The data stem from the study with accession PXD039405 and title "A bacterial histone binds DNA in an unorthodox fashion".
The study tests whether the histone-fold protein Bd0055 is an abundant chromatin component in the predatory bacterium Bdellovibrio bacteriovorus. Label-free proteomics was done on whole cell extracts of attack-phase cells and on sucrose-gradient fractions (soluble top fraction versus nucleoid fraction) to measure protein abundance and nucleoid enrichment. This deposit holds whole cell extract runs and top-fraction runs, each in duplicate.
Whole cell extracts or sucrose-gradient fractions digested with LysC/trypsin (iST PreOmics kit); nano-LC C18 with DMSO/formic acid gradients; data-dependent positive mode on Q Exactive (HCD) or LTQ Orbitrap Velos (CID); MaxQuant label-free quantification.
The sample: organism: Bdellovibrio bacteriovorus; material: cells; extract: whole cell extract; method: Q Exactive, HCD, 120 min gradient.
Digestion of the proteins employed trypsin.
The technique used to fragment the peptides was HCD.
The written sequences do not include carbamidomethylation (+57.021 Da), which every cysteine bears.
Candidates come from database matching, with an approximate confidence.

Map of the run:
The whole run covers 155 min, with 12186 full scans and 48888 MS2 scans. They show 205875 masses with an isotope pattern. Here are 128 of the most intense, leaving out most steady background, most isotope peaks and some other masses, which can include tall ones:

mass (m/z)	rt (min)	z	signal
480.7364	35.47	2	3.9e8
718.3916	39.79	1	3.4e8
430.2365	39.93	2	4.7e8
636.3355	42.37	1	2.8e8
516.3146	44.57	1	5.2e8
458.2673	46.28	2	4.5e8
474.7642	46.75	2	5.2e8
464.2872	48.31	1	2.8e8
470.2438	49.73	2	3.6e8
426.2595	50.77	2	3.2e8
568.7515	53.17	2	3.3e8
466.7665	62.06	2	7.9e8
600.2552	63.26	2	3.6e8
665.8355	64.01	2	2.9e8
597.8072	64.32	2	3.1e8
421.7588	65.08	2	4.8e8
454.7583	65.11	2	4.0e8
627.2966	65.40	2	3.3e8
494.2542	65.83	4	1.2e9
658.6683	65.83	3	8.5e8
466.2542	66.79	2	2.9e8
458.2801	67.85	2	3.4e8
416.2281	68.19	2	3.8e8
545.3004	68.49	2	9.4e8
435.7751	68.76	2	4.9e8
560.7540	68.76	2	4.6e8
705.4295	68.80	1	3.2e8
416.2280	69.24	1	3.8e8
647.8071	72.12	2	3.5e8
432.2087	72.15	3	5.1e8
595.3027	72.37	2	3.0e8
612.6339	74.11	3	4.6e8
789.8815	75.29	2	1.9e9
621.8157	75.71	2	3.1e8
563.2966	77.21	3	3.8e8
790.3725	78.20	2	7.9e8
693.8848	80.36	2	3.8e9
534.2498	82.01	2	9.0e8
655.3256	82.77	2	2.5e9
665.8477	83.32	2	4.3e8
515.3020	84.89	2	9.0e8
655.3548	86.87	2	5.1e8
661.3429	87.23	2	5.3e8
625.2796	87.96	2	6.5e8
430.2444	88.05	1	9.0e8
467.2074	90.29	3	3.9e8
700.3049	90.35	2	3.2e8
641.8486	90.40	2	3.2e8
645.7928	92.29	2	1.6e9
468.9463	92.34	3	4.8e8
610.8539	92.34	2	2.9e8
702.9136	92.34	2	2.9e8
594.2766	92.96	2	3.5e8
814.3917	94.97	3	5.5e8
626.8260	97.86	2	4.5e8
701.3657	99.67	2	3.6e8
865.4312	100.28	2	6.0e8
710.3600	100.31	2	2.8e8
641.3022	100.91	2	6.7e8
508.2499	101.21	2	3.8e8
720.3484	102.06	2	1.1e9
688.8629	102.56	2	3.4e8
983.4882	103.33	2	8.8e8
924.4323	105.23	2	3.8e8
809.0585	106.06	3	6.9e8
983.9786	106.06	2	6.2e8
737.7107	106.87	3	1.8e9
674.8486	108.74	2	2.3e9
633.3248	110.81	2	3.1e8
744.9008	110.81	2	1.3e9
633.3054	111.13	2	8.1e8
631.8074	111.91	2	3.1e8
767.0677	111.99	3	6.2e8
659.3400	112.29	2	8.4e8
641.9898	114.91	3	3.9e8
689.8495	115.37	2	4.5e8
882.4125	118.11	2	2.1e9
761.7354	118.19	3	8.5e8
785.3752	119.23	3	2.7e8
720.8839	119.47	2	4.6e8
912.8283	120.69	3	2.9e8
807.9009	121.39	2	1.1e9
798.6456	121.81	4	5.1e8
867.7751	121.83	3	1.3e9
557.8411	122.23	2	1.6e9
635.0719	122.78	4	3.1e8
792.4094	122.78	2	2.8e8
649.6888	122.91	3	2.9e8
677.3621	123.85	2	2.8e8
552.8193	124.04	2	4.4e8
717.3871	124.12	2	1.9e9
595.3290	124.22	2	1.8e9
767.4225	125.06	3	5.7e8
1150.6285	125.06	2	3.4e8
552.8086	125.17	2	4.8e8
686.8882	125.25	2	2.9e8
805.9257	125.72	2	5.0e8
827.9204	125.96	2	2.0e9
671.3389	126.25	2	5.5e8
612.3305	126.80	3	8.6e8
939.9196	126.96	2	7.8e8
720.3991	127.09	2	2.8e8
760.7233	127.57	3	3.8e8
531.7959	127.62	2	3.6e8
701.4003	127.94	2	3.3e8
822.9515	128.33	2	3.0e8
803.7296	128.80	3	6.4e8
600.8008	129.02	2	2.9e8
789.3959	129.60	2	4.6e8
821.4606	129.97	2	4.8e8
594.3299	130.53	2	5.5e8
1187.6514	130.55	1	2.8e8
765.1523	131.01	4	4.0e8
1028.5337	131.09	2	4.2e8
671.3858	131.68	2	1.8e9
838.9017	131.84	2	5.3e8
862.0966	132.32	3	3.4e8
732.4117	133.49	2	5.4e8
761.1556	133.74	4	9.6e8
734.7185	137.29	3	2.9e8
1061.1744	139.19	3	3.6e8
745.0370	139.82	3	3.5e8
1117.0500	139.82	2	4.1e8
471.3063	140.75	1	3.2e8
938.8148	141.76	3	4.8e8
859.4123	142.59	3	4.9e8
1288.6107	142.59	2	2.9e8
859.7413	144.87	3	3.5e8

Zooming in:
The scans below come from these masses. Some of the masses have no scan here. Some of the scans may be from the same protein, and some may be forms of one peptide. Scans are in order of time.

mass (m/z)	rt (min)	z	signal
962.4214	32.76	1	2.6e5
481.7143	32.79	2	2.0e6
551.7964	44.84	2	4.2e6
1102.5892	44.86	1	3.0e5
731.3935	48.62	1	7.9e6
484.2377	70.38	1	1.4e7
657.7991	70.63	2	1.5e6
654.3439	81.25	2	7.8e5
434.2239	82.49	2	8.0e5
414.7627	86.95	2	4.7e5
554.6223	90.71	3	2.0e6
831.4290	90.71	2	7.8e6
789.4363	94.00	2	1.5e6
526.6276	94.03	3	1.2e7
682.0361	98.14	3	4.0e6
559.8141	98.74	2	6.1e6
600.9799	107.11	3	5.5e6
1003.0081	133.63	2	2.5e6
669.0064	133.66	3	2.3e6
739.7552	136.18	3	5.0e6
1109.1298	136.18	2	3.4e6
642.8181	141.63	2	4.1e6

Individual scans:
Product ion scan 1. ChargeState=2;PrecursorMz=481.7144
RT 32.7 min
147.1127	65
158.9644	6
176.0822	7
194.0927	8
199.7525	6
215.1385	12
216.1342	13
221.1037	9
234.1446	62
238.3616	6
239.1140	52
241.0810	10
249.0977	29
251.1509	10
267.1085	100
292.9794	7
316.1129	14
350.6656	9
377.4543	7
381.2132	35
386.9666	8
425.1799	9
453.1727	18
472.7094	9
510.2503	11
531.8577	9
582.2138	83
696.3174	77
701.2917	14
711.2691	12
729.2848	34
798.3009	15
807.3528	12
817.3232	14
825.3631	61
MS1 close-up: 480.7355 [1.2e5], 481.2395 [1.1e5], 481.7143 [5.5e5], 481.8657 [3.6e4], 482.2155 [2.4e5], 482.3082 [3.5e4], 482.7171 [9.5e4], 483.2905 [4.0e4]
Leading candidate: HEGEEFSK
Conf.: near certain, 99%
Close rivals: none found
Source protein: Cation efflux system protein, AcrB/AcrD/AcrF family protein (Bd2226, Q6ML00)
Peak labels: y1 at 147.1127, y2-H2O at 216.1342, y2 at 234.1446, a2 at 239.1140, b2-H2O at 249.0977, b2 at 267.1085, int. EGE at 316.1129, y3 at 381.2132, a4 at 425.1799, b4 at 453.1727, precursor-H2O 2+ at 472.7094, y4 at 510.2503, b5 at 582.2138, y6 at 696.3174, a6 at 701.2917, b6-H2O at 711.2691, b6 at 729.2848, b7-H2O at 798.3009, y7-H2O at 807.3528, y7 at 825.3631

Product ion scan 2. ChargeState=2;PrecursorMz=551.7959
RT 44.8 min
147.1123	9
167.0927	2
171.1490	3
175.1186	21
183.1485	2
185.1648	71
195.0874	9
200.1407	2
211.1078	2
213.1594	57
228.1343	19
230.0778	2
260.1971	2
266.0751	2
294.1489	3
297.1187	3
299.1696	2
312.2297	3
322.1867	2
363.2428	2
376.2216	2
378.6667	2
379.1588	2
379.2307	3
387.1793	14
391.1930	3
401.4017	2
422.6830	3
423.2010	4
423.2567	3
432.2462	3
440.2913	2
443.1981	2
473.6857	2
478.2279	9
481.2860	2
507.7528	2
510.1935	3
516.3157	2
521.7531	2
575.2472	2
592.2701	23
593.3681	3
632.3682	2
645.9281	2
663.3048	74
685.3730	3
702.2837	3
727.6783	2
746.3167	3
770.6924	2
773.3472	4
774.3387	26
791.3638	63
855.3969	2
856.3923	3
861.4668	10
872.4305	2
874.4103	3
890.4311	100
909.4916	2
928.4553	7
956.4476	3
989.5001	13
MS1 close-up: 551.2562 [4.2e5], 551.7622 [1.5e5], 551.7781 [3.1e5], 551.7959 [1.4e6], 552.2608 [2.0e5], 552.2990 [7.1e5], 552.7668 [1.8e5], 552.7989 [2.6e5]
Leading candidate: IVVQANSTDR
Conf.: near certain, 99%
Close rivals: none found
Source protein: Cation efflux system protein, AcrB/AcrD/AcrF family protein (Bd2226, Q6ML00)
Peak labels: y1 at 175.1186, a2 at 185.1648, int. VQ-CO at 200.1407, b2 at 213.1594, int. VQ at 228.1343, int. VQA at 299.1696, b3 at 312.2297, y7-H2O 2+ at 387.1793, y3 at 391.1930, b4-NH3 at 423.2567, y4 at 478.2279, y5-NH3 at 575.2472, y5 at 592.2701, y6 at 663.3048, y7-H2O at 773.3472, y7-NH3 at 774.3387, y7 at 791.3638, y8 at 890.4311, y9 at 989.5001

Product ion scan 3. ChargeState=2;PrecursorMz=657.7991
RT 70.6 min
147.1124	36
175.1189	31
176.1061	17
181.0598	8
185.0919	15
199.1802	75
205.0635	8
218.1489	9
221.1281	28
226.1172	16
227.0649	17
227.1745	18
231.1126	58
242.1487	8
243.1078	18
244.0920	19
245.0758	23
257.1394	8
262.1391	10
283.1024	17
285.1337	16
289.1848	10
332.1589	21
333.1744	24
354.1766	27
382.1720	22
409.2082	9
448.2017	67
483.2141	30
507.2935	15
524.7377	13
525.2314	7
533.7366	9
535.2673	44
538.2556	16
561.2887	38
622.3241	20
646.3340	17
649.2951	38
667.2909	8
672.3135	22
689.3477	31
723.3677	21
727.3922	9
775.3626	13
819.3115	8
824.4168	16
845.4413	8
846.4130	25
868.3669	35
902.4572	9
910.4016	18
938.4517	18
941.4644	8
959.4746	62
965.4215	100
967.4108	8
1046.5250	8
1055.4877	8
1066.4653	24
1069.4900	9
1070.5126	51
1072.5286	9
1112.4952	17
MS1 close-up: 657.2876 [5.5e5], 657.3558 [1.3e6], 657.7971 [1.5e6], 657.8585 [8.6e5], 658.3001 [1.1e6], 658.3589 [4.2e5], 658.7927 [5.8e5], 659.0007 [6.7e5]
Leading candidate: FTTPSNEEFDK
Conf.: near certain, 99%
Close rivals: none found
Source protein: Methylase (Bd3687, Q6MH69)
Peak labels: y1 at 147.1124, a2 at 221.1281, b2-H2O at 231.1126, y2 at 262.1391, b3-H2O at 332.1589, y3 at 409.2082, y8 2+ at 483.2141, y9 2+ at 533.7366, y4 at 538.2556, y5 at 667.2909, y7 at 868.3669, y8 at 965.4215, y9 at 1066.4653
Probable second peptide in the scan: LIQGGGVQIDGEK [z=2] - b2 at 227.1745, y3 at 333.1744, y4 at 448.2017, y5 at 561.2887, y6 at 689.3477, y9 at 902.4572, y10 at 959.4746

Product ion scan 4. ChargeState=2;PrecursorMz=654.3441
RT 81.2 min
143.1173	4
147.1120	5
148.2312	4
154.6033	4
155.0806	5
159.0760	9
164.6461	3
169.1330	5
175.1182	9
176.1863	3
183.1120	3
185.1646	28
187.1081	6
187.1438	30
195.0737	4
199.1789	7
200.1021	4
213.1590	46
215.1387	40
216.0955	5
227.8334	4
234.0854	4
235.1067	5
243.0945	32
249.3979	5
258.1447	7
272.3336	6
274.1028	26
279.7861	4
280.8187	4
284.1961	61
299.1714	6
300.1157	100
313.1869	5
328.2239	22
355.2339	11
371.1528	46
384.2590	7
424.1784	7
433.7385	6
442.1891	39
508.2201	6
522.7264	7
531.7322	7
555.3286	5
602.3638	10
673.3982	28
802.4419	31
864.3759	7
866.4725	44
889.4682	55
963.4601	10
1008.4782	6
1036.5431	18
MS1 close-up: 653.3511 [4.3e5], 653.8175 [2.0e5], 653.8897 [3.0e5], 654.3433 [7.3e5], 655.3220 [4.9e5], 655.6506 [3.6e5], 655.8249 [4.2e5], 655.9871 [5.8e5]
Leading candidate: no reliable match

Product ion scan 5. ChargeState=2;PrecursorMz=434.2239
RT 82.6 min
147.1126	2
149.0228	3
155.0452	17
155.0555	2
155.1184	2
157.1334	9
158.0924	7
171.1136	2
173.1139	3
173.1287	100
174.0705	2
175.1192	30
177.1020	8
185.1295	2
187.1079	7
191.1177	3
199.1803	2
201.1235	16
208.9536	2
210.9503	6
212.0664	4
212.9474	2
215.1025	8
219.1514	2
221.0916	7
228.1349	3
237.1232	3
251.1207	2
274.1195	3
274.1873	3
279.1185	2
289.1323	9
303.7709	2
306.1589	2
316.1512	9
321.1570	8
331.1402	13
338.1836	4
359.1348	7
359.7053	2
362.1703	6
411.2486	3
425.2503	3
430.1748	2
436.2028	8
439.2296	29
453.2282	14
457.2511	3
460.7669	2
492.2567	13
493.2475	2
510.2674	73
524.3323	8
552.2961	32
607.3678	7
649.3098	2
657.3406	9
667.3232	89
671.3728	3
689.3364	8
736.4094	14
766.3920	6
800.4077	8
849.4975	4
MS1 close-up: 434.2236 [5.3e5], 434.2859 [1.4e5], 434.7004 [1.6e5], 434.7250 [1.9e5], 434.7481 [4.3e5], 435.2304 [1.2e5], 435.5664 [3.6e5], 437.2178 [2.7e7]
Leading candidate: TVDVFMR
Conf.: near certain, 99%
Close rivals: none found
Source protein: Cation efflux system protein, AcrB/AcrD/AcrF family protein (Bd2226, Q6ML00)
Peak labels: y1-NH3 at 158.0924, a2 at 173.1287, y1 at 175.1192, int. VD-CO at 187.1079, b2 at 201.1235, int. VD at 215.1025, int. FM-CO at 251.1207, int. FM at 279.1185, y2-NH3 at 289.1323, y2 at 306.1589, b3 at 316.1512, int. DVF at 362.1703, y3-NH3 at 436.2028, y3 at 453.2282, y4 at 552.2961, y5-H2O at 649.3098, y5 at 667.3232, y6 at 766.3920

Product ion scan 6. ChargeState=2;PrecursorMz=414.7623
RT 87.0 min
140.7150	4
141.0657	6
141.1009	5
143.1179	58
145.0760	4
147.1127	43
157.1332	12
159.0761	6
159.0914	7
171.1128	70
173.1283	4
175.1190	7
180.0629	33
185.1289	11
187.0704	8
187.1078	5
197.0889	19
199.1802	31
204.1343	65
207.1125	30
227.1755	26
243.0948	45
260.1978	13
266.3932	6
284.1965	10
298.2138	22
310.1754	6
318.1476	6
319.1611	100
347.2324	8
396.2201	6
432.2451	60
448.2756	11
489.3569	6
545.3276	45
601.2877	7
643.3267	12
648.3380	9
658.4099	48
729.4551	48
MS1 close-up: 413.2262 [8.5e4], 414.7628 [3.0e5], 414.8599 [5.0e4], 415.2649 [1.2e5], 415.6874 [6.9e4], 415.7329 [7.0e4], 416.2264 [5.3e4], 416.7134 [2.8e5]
Leading candidate: [Acetyl]-KLIIGDK
Conf.: very likely, 85%
Close rivals: none found
Source protein: Bifunctional ligase/repressor BirA (birA, P06709, Escherichia coli)
Peak labels: a1 at 143.1179, y1 at 147.1127, b1 at 171.1128, int. LI-CO at 199.1802, int. LI at 227.1755, b2 at 284.1965, y3 at 319.1611, y4 at 432.2451, y5 at 545.3276, y6 at 658.4099

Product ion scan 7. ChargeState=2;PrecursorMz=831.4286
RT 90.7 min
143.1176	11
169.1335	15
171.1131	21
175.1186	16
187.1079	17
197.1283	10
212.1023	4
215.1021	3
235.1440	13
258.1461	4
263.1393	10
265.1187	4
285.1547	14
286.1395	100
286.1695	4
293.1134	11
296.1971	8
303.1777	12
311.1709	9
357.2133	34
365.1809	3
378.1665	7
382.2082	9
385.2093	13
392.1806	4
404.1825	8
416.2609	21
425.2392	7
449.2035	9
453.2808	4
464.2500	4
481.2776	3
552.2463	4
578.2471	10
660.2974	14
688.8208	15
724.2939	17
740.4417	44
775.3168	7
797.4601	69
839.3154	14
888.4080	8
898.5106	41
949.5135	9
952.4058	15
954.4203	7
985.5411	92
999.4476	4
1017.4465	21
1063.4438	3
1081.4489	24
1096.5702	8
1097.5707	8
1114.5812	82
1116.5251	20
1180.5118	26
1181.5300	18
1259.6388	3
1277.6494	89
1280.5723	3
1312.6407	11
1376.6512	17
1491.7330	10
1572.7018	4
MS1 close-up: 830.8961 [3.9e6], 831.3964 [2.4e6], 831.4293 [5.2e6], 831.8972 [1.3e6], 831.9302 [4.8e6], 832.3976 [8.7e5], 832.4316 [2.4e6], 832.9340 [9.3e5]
Leading candidate: VADVYESTGPNIIQR
Conf.: near certain, 99%
Close rivals: none found
Source protein: Cation efflux system protein, AcrB/AcrD/AcrF family protein (Bd2226, Q6ML00)
Peak labels: a2 at 143.1176, b2 at 171.1131, y1 at 175.1186, int. DV-CO at 187.1079, int. PN at 212.1023, int. DV at 215.1021, int. VY-CO at 235.1440, a3 at 258.1461, int. VY at 263.1393, int. YE-CO at 265.1187, b3 at 286.1395, int. YE at 293.1134, y2 at 303.1777, a4 at 357.2133, int. DVY at 378.1665, b4 at 385.2093, int. VYE at 392.1806, y3 at 416.2609, int. ADVY at 449.2035, y6 at 740.4417, y7 at 797.4601, y8 at 898.5106, y9 at 985.5411, y10-H2O at 1096.5702, y10-H2O isotope at 1097.5707, y10 at 1114.5812, y11-H2O at 1259.6388, y11 at 1277.6494, y13 at 1491.7330
Probable second peptide in the scan: VANPVVELDGDEM[Oxidation]TR [z=2] - b3 at 285.1547, b4 at 382.2082, b5 at 481.2776, y4 at 552.2463, y6 at 724.2939, y7 at 839.3154, y8 at 952.4058, y9 at 1081.4489, y10 at 1180.5118

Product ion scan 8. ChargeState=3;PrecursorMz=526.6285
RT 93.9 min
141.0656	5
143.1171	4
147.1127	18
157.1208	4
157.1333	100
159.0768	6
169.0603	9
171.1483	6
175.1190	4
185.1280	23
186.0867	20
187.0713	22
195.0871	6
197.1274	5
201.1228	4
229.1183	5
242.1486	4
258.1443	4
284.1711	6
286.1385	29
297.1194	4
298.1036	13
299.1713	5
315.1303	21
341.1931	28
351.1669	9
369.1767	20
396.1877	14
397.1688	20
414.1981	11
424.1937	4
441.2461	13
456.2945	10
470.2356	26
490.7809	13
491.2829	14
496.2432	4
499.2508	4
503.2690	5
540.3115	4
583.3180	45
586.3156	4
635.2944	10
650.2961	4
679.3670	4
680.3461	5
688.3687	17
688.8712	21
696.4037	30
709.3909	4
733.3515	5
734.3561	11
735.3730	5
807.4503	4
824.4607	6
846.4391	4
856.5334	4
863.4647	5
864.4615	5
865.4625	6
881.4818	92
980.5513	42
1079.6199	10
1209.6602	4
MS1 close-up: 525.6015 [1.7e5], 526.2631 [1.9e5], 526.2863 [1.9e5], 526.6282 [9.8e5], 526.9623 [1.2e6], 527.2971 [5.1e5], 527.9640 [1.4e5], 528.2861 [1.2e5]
Leading candidate: ALQGEVVGQILEGHK
Conf.: near certain, 99%
Close rivals: none found
Source protein: Cation efflux system protein, AcrB/AcrD/AcrF family protein (Bd2226, Q6ML00)
Peak labels: y1 at 147.1127, a2 at 157.1333, int. GE-CO at 159.0768, int. GE-H2O at 169.0603, b2 at 185.1280, int. QG at 186.0867, int. GE at 187.0713, int. EV-CO at 201.1228, int. EV at 229.1183, int. LQ at 242.1486, y2 at 284.1711, int. GEV at 286.1385, int. QGE-H2O at 297.1194, int. LQG at 299.1713, int. QGE at 315.1303, y3 at 341.1931, int. QGEV at 414.1981, y8 2+ at 441.2461, y4 at 470.2356, y9 2+ at 490.7809, y9 2+ isotope at 491.2829, b5 at 499.2508, y10 2+ at 540.3115, y5 at 583.3180, y13-H2O 2+ at 688.3687, y13-H2O 2+ isotope at 688.8712, y6 at 696.4037, y7 at 824.4607, y8-H2O at 863.4647, b9-H2O at 864.4615, b9-H2O isotope at 865.4625, y8 at 881.4818, y9 at 980.5513, y10 at 1079.6199
Probable second peptide in the scan: HGQTPNVIDIDGWK [z=3] - b2 at 195.0871, b4 at 424.1937, y6 at 733.3515, b7 at 734.3561, y7 at 846.4391

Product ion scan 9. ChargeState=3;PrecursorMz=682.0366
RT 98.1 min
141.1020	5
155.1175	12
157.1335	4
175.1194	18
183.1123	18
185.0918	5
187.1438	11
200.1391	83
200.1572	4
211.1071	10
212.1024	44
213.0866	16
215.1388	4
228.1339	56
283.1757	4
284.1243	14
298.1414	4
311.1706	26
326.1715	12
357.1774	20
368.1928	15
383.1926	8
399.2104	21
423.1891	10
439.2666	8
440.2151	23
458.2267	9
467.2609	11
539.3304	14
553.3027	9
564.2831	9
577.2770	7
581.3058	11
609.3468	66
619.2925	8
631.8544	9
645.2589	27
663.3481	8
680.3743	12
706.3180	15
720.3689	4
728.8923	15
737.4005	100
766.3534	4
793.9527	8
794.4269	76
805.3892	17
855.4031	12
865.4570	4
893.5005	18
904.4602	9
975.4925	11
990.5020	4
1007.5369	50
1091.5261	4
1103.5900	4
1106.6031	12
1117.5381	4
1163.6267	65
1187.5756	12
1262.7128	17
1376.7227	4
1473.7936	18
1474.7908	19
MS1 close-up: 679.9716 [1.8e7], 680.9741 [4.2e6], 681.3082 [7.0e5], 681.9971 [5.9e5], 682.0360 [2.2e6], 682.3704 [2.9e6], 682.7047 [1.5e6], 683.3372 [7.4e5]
Leading candidate: NLETIPNVGVNVGQPISHR
Conf.: near certain, 99%
Close rivals: none found
Source protein: Cation efflux system protein, AcrB/AcrD/AcrF family protein (Bd2226, Q6ML00)
Peak labels: y1 at 175.1194, int. TI-CO at 187.1438, a2 at 200.1391, b2-NH3 at 211.1071, int. PN at 212.1024, int. TI at 215.1388, b2 at 228.1339, int. PNV at 311.1706, b3 at 357.1774, int. PNVG at 368.1928, y3 at 399.2104, b4-H2O at 440.2151, b4 at 458.2267, int. PNVGV at 467.2609, b5-H2O at 553.3027, int. PNVGVN at 581.3058, y5 at 609.3468, y12 2+ at 631.8544, y6-NH3 at 720.3689, y14-NH3 2+ at 728.8923, y6 at 737.4005, y15 2+ at 793.9527, y7 at 794.4269, y8 at 893.5005, y9-NH3 at 990.5020, y9 at 1007.5369, y10 at 1106.6031, y11 at 1163.6267, y12 at 1262.7128, y13 at 1376.7227, y14 at 1473.7936, y14 isotope at 1474.7908

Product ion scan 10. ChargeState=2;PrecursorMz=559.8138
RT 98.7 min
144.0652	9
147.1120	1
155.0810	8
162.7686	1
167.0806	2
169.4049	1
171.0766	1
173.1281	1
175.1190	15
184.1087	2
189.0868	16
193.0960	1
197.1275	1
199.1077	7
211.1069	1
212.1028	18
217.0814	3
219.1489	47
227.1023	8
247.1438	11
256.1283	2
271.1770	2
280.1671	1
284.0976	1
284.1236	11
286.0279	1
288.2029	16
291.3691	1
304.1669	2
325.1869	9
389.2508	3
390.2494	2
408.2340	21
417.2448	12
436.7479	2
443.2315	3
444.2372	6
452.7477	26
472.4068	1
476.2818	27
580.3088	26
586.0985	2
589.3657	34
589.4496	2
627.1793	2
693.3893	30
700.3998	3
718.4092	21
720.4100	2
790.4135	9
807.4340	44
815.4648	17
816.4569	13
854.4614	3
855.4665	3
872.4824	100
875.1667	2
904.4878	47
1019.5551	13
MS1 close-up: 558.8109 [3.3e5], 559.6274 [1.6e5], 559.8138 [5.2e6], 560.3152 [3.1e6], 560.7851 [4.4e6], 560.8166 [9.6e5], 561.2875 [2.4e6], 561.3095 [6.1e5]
Leading candidate: VFGPELSTLR
Conf.: near certain, 99%
Close rivals: none found
Source protein: Cation efflux system protein, AcrB/AcrD/AcrF family protein (Bd2226, Q6ML00)
Peak labels: int. GP at 155.0810, int. ST-H2O at 171.0766, y1 at 175.1190, int. ST at 189.0868, int. PE-CO at 199.1077, a2 at 219.1489, int. PE at 227.1023, b2 at 247.1438, y2-NH3 at 271.1770, int. GPE at 284.1236, y2 at 288.2029, b3 at 304.1669, y3 at 389.2508, y7 2+ at 408.2340, y8 2+ at 436.7479, y4 at 476.2818, y5 at 589.3657, y6-H2O at 700.3998, y6 at 718.4092, y7 at 815.4648, y8 at 872.4824, y9 at 1019.5551
Probable second peptide in the scan: DTPNLYELR [z=2] - b2 at 217.0814, y3 at 417.2448, y4 at 580.3088, y5 at 693.3893, y6 at 807.4340, y7 at 904.4878

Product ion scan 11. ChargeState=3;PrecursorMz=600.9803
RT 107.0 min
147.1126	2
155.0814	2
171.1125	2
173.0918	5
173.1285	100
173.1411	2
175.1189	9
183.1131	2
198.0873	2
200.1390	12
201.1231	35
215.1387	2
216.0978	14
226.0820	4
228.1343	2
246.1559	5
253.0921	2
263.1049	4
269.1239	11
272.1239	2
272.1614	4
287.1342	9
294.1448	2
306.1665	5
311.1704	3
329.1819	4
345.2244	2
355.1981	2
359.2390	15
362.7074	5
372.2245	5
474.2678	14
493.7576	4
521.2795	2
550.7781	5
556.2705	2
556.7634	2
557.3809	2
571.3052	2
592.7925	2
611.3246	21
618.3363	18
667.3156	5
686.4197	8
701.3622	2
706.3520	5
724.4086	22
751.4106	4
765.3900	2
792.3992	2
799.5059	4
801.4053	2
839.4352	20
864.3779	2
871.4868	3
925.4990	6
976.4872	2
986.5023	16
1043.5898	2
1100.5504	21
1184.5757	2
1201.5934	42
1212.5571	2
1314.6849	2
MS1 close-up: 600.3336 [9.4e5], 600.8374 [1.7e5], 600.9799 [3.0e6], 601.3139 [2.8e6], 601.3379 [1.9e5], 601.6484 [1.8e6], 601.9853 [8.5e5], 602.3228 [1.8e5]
Leading candidate: TVATNITNFDIHDIAR
Conf.: near certain, 99%
Close rivals: none found
Source protein: tRNA (guanine-N(1)-)-methyltransferase C-terminal domain-containing protein (Bd2118, Q6ML98)
Peak labels: int. AT-H2O at 155.0814, int. VA at 171.1125, int. AT at 173.0918, a2 at 173.1285, y1 at 175.1189, b2-H2O at 183.1131, int. TN-H2O at 198.0873, int. NI-CO at 200.1390, b2 at 201.1231, int. IT at 215.1387, int. TN at 216.0978, int. NI at 228.1343, y2 at 246.1559, int. HD at 253.0921, int. FD at 263.1049, int. ATN-H2O at 269.1239, b3 at 272.1614, int. ATN at 287.1342, y5 2+ at 306.1665, int. TNI-H2O at 311.1704, int. TNI at 329.1819, b4-H2O at 355.1981, y3 at 359.2390, y6 2+ at 362.7074, y4 at 474.2678, y8 2+ at 493.7576, y9 2+ at 550.7781, y10-NH3 2+ at 592.7925, y5 at 611.3246, y12-NH3 2+ at 706.3520, y6 at 724.4086, y13 2+ at 765.3900, y14-NH3 2+ at 792.3992, y7 at 839.4352, y8 at 986.5023, y9 at 1100.5504, y10-NH3 at 1184.5757, y10 at 1201.5934, y11 at 1314.6849

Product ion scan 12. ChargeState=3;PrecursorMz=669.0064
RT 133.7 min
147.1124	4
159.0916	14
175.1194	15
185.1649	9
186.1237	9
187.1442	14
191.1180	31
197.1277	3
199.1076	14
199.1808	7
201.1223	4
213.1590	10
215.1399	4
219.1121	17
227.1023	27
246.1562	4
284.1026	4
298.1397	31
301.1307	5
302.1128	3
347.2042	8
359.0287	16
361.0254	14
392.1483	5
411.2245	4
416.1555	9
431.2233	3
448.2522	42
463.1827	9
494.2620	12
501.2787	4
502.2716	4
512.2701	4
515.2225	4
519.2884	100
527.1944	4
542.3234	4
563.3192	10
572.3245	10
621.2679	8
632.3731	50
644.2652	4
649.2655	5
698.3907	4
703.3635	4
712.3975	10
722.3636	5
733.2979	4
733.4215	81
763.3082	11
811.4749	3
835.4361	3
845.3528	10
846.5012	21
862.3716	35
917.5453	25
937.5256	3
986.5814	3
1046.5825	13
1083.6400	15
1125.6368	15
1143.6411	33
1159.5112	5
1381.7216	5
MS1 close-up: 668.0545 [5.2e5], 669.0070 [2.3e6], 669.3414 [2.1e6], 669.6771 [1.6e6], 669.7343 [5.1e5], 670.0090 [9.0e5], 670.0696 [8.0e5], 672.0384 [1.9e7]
Leading candidate: AFEDWNVPEALTIATTAR
Conf.: near certain, 99%
Close rivals: none found
Source protein: tRNA (guanine-N(1)-)-methyltransferase C-terminal domain-containing protein (Bd2118, Q6ML98)
Peak labels: Imm-W at 159.0916, y1 at 175.1194, int. LT-CO at 187.1442, a2 at 191.1180, int. VP at 197.1277, int. PE-CO at 199.1076, int. LT at 215.1399, b2 at 219.1121, int. PE at 227.1023, y2 at 246.1562, int. PEA at 298.1397, int. WN at 301.1307, int. DW at 302.1128, y3 at 347.2042, int. FED at 392.1483, int. PEAL at 411.2245, int. DWN at 416.1555, y4-NH3 at 431.2233, y4 at 448.2522, b4 at 463.1827, y5-H2O at 501.2787, y5-NH3 at 502.2716, int. PEALT at 512.2701, int. DWNV at 515.2225, y5 at 519.2884, y11-H2O 2+ at 563.3192, y11 2+ at 572.3245, a5 at 621.2679, y6 at 632.3731, b5 at 649.2655, y7 at 733.4215, b6 at 763.3082, b7-NH3 at 845.3528, y8 at 846.5012, b7 at 862.3716, y9 at 917.5453, y10 at 1046.5825, y11-H2O at 1125.6368, y11 at 1143.6411, b10 at 1159.5112

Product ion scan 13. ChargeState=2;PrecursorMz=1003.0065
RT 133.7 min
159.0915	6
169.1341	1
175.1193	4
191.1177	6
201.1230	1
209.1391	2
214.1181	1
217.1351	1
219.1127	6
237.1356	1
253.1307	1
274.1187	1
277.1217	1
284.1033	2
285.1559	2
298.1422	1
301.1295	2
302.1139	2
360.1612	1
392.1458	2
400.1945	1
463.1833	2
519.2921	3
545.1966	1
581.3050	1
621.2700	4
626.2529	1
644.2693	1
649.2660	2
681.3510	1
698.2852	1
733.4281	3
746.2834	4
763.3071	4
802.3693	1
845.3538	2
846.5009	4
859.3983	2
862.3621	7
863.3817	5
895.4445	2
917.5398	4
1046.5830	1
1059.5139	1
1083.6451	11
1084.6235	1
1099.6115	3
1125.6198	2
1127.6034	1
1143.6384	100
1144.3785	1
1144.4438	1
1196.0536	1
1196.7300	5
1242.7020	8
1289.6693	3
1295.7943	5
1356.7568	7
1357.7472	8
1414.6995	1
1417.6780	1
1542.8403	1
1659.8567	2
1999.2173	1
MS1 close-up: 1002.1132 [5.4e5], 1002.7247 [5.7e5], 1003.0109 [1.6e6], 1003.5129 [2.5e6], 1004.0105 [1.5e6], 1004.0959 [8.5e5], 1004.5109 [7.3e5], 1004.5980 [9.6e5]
The same neutral mass as scan 12, at another charge and at about the same time. Recurring here: that scan's b7, y1, y5, y7, y8, y9, y10 and y11.
Leading candidate: AFEDWNVPEALTIATTAR
Conf.: near certain, 99%
Close rivals: none found
Source protein: tRNA (guanine-N(1)-)-methyltransferase C-terminal domain-containing protein (Bd2118, Q6ML98)
Peak labels: Imm-W at 159.0915, y1 at 175.1193, a2 at 191.1177, int. NV at 214.1181, b2 at 219.1127, int. DW-CO at 274.1187, int. PEA at 298.1422, int. WN at 301.1295, int. DW at 302.1139, int. FED at 392.1458, b4 at 463.1833, y5 at 519.2921, int. EDWN at 545.1966, a5 at 621.2700, b5 at 649.2660, y7 at 733.4281, b6-NH3 at 746.2834, b6 at 763.3071, b7-NH3 at 845.3538, y8 at 846.5009, b7 at 862.3621, y9 at 917.5398, y10 at 1046.5830, y11-H2O at 1125.6198, y11 at 1143.6384, y12 at 1242.7020, y13 at 1356.7568, y14 at 1542.8403

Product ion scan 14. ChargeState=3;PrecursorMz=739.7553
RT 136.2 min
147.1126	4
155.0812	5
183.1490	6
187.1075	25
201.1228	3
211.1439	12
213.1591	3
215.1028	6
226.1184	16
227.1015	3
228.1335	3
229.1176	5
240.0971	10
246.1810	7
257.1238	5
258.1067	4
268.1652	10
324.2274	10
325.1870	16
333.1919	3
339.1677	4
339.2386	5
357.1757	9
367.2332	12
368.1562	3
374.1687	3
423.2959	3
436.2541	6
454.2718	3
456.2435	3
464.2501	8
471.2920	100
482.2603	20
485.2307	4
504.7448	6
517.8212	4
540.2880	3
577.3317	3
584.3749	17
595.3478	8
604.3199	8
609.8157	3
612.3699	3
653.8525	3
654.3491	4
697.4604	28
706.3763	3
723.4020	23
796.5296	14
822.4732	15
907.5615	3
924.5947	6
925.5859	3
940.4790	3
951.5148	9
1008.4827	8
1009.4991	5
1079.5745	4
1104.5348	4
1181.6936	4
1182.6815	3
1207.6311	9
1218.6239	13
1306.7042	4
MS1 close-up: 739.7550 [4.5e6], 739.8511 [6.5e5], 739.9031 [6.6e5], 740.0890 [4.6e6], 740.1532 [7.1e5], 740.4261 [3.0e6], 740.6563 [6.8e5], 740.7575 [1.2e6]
Leading candidate: DVPGLVDLQVEQQVLIPQVK
Conf.: near certain, 99%
Close rivals: none found
Source protein: Cation efflux system protein, AcrB/AcrD/AcrF family protein (Bd2226, Q6ML00)
Peak labels: y1 at 147.1126, int. PG at 155.0812, int. IP-CO at 183.1490, a2 at 187.1075, int. DL-CO at 201.1228, int. IP at 211.1439, int. LV at 213.1591, b2 at 215.1028, int. PQ at 226.1184, int. QV at 228.1335, int. DL at 229.1176, int. EQ-H2O at 240.0971, y2 at 246.1810, int. QQ at 257.1238, int. EQ at 258.1067, int. PGL at 268.1652, int. LIP at 324.2274, int. PQV at 325.1870, int. DLQ at 357.1757, int. VPGL at 367.2332, int. VLIP at 423.2959, int. VDLQ at 456.2435, b5-H2O at 464.2501, y4 at 471.2920, b5 at 482.2603, y5 at 584.3749, int. PGLVDL at 595.3478, y6 at 697.4604, y7 at 796.5296, y8-NH3 at 907.5615, y8 at 924.5947, y10 at 1181.6936

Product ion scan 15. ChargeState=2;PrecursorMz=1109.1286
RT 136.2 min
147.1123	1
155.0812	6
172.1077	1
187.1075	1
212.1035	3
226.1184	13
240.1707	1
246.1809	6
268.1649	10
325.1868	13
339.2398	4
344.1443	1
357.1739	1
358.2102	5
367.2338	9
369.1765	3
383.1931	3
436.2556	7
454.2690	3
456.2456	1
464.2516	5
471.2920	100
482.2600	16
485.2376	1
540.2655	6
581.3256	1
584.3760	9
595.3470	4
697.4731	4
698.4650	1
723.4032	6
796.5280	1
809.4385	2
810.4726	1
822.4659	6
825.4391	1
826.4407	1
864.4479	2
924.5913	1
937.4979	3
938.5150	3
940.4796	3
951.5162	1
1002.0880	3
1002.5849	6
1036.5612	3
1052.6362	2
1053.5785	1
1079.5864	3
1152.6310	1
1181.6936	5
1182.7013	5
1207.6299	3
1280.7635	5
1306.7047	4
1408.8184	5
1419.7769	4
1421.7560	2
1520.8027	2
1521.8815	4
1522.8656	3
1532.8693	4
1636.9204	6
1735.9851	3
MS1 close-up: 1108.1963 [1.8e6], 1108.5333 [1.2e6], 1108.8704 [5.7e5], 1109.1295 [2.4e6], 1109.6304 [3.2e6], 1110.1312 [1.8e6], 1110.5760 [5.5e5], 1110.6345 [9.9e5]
Same neutral mass as scan 14, in a different charge state and at about the same time. The peaks in common include scan 14's y1, y2, y4, y5, y6, y7, y8 and y10.
Leading candidate: DVPGLVDLQVEQQVLIPQVK
Conf.: near certain, 99%
Close rivals: none found
Source protein: Cation efflux system protein, AcrB/AcrD/AcrF family protein (Bd2226, Q6ML00)
Peak labels: y1 at 147.1123, int. PG at 155.0812, a2 at 187.1075, int. PQ at 226.1184, y2 at 246.1809, int. PGL at 268.1649, int. PQV at 325.1868, int. DLQ at 357.1739, int. VPGL at 367.2338, b4 at 369.1765, y4-NH3 at 454.2690, int. VDLQ at 456.2456, b5-H2O at 464.2516, y4 at 471.2920, b5 at 482.2600, int. QVEQ at 485.2376, b6 at 581.3256, y5 at 584.3760, int. PGLVDL at 595.3470, y6 at 697.4731, y7 at 796.5280, b8 at 809.4385, y8 at 924.5913, b9 at 937.4979, y18 2+ at 1002.0880, y18 2+ isotope at 1002.5849, b10 at 1036.5612, y9 at 1052.6362, y10 at 1181.6936, y10 isotope at 1182.7013, y11 at 1280.7635, y12 at 1408.8184, b14 at 1520.8027, y13 at 1521.8815, y14 at 1636.9204, y15 at 1735.9851

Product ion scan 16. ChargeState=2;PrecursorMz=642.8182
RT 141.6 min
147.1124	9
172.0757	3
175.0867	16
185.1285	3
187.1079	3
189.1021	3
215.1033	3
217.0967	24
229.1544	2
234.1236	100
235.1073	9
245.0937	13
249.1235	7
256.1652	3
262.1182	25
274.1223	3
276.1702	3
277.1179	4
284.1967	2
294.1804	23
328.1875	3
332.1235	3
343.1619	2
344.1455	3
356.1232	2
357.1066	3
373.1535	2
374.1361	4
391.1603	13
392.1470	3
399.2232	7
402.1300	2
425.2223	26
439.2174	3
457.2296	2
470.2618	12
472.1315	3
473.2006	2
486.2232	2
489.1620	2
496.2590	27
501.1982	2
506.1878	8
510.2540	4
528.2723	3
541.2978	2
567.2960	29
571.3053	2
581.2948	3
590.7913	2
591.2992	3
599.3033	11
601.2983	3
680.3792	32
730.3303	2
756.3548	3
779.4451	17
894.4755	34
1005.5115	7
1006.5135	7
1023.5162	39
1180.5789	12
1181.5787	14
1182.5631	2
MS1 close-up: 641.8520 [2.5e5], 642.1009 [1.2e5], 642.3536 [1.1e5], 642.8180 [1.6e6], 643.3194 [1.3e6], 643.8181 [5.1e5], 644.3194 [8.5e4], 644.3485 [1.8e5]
Leading candidate: NFEDVLAAMFK
Conf.: near certain, 99%
Close rivals: none found
Source protein: Methylase (Bd3687, Q6MH69)
Peak labels: y1 at 147.1124, int. LA at 185.1285, int. DV-CO at 187.1079, int. DV at 215.1033, a2 at 234.1236, b2-NH3 at 245.0937, int. FE-CO at 249.1235, int. LAA at 256.1652, b2 at 262.1182, int. AAM at 274.1223, y2-H2O at 276.1702, int. FE at 277.1179, int. VLA at 284.1967, y2 at 294.1804, int. DVL at 328.1875, int. EDV at 344.1455, b3-H2O at 373.1535, b3-NH3 at 374.1361, b3 at 391.1603, int. FED at 392.1470, int. DVLA at 399.2232, y3 at 425.2223, int. EDVL at 457.2296, b4-NH3 at 489.1620, y4 at 496.2590, b4 at 506.1878, y5 at 567.2960, y6 at 680.3792, y7 at 779.4451, y8 at 894.4755, y9-H2O at 1005.5115, y9-H2O isotope at 1006.5135, y9 at 1023.5162

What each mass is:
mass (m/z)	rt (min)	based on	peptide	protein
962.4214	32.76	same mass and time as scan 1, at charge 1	HEGEEFSK	Cation efflux system protein, AcrB/AcrD/AcrF family protein (Q6ML00)
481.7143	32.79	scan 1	HEGEEFSK	Cation efflux system protein, AcrB/AcrD/AcrF family protein (Q6ML00)
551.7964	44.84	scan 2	IVVQANSTDR	Cation efflux system protein, AcrB/AcrD/AcrF family protein (Q6ML00)
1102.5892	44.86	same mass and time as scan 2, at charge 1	IVVQANSTDR	Cation efflux system protein, AcrB/AcrD/AcrF family protein (Q6ML00)
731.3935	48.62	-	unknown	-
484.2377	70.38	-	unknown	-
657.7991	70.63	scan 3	FTTPSNEEFDK	Methylase (Q6MH69)
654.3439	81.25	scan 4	unknown	-
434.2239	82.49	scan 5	TVDVFMR	Cation efflux system protein, AcrB/AcrD/AcrF family protein (Q6ML00)
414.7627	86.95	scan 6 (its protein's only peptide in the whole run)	[Acetyl]-KLIIGDK	birA (rests on one peptide)
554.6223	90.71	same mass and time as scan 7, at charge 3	VADVYESTGPNIIQR	Cation efflux system protein, AcrB/AcrD/AcrF family protein (Q6ML00)
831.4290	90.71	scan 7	VADVYESTGPNIIQR	Cation efflux system protein, AcrB/AcrD/AcrF family protein (Q6ML00)
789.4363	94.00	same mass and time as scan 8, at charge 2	ALQGEVVGQILEGHK	Cation efflux system protein, AcrB/AcrD/AcrF family protein (Q6ML00)
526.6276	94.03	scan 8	ALQGEVVGQILEGHK	Cation efflux system protein, AcrB/AcrD/AcrF family protein (Q6ML00)
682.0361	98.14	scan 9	NLETIPNVGVNVGQPISHR	Cation efflux system protein, AcrB/AcrD/AcrF family protein (Q6ML00)
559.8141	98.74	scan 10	VFGPELSTLR	Cation efflux system protein, AcrB/AcrD/AcrF family protein (Q6ML00)
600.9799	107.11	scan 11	TVATNITNFDIHDIAR	tRNA (guanine-N(1)-)-methyltransferase C-terminal domain-containing protein (Q6ML98)
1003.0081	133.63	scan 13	AFEDWNVPEALTIATTAR	tRNA (guanine-N(1)-)-methyltransferase C-terminal domain-containing protein (Q6ML98)
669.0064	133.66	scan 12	AFEDWNVPEALTIATTAR	tRNA (guanine-N(1)-)-methyltransferase C-terminal domain-containing protein (Q6ML98)
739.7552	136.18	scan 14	DVPGLVDLQVEQQVLIPQVK	Cation efflux system protein, AcrB/AcrD/AcrF family protein (Q6ML00)
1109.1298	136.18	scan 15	DVPGLVDLQVEQQVLIPQVK	Cation efflux system protein, AcrB/AcrD/AcrF family protein (Q6ML00)
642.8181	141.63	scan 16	NFEDVLAAMFK	Methylase (Q6MH69)

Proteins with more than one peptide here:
- Scans 1, 2, 5, 7, 8, 9, 10, 14 and 15: 8 peptides of Cation efflux system protein, AcrB/AcrD/AcrF family protein (Bd2226, Q6ML00). These scans cover residues 611-629, 645-654, 666-685, 710-731, 762-776, 783-792 and 915-922 of its 1010 residues.
- Scans 3 and 16: 2 peptides of Methylase (Bd3687, Q6MH69). These scans cover residues 142-152 and 165-175 of its 204 residues.
- Scans 11, 12 and 13: 2 peptides of tRNA (guanine-N(1)-)-methyltransferase C-terminal domain-containing protein (Bd2118, Q6ML98). These scans cover residues 27-42 and 100-117 of its 194 residues.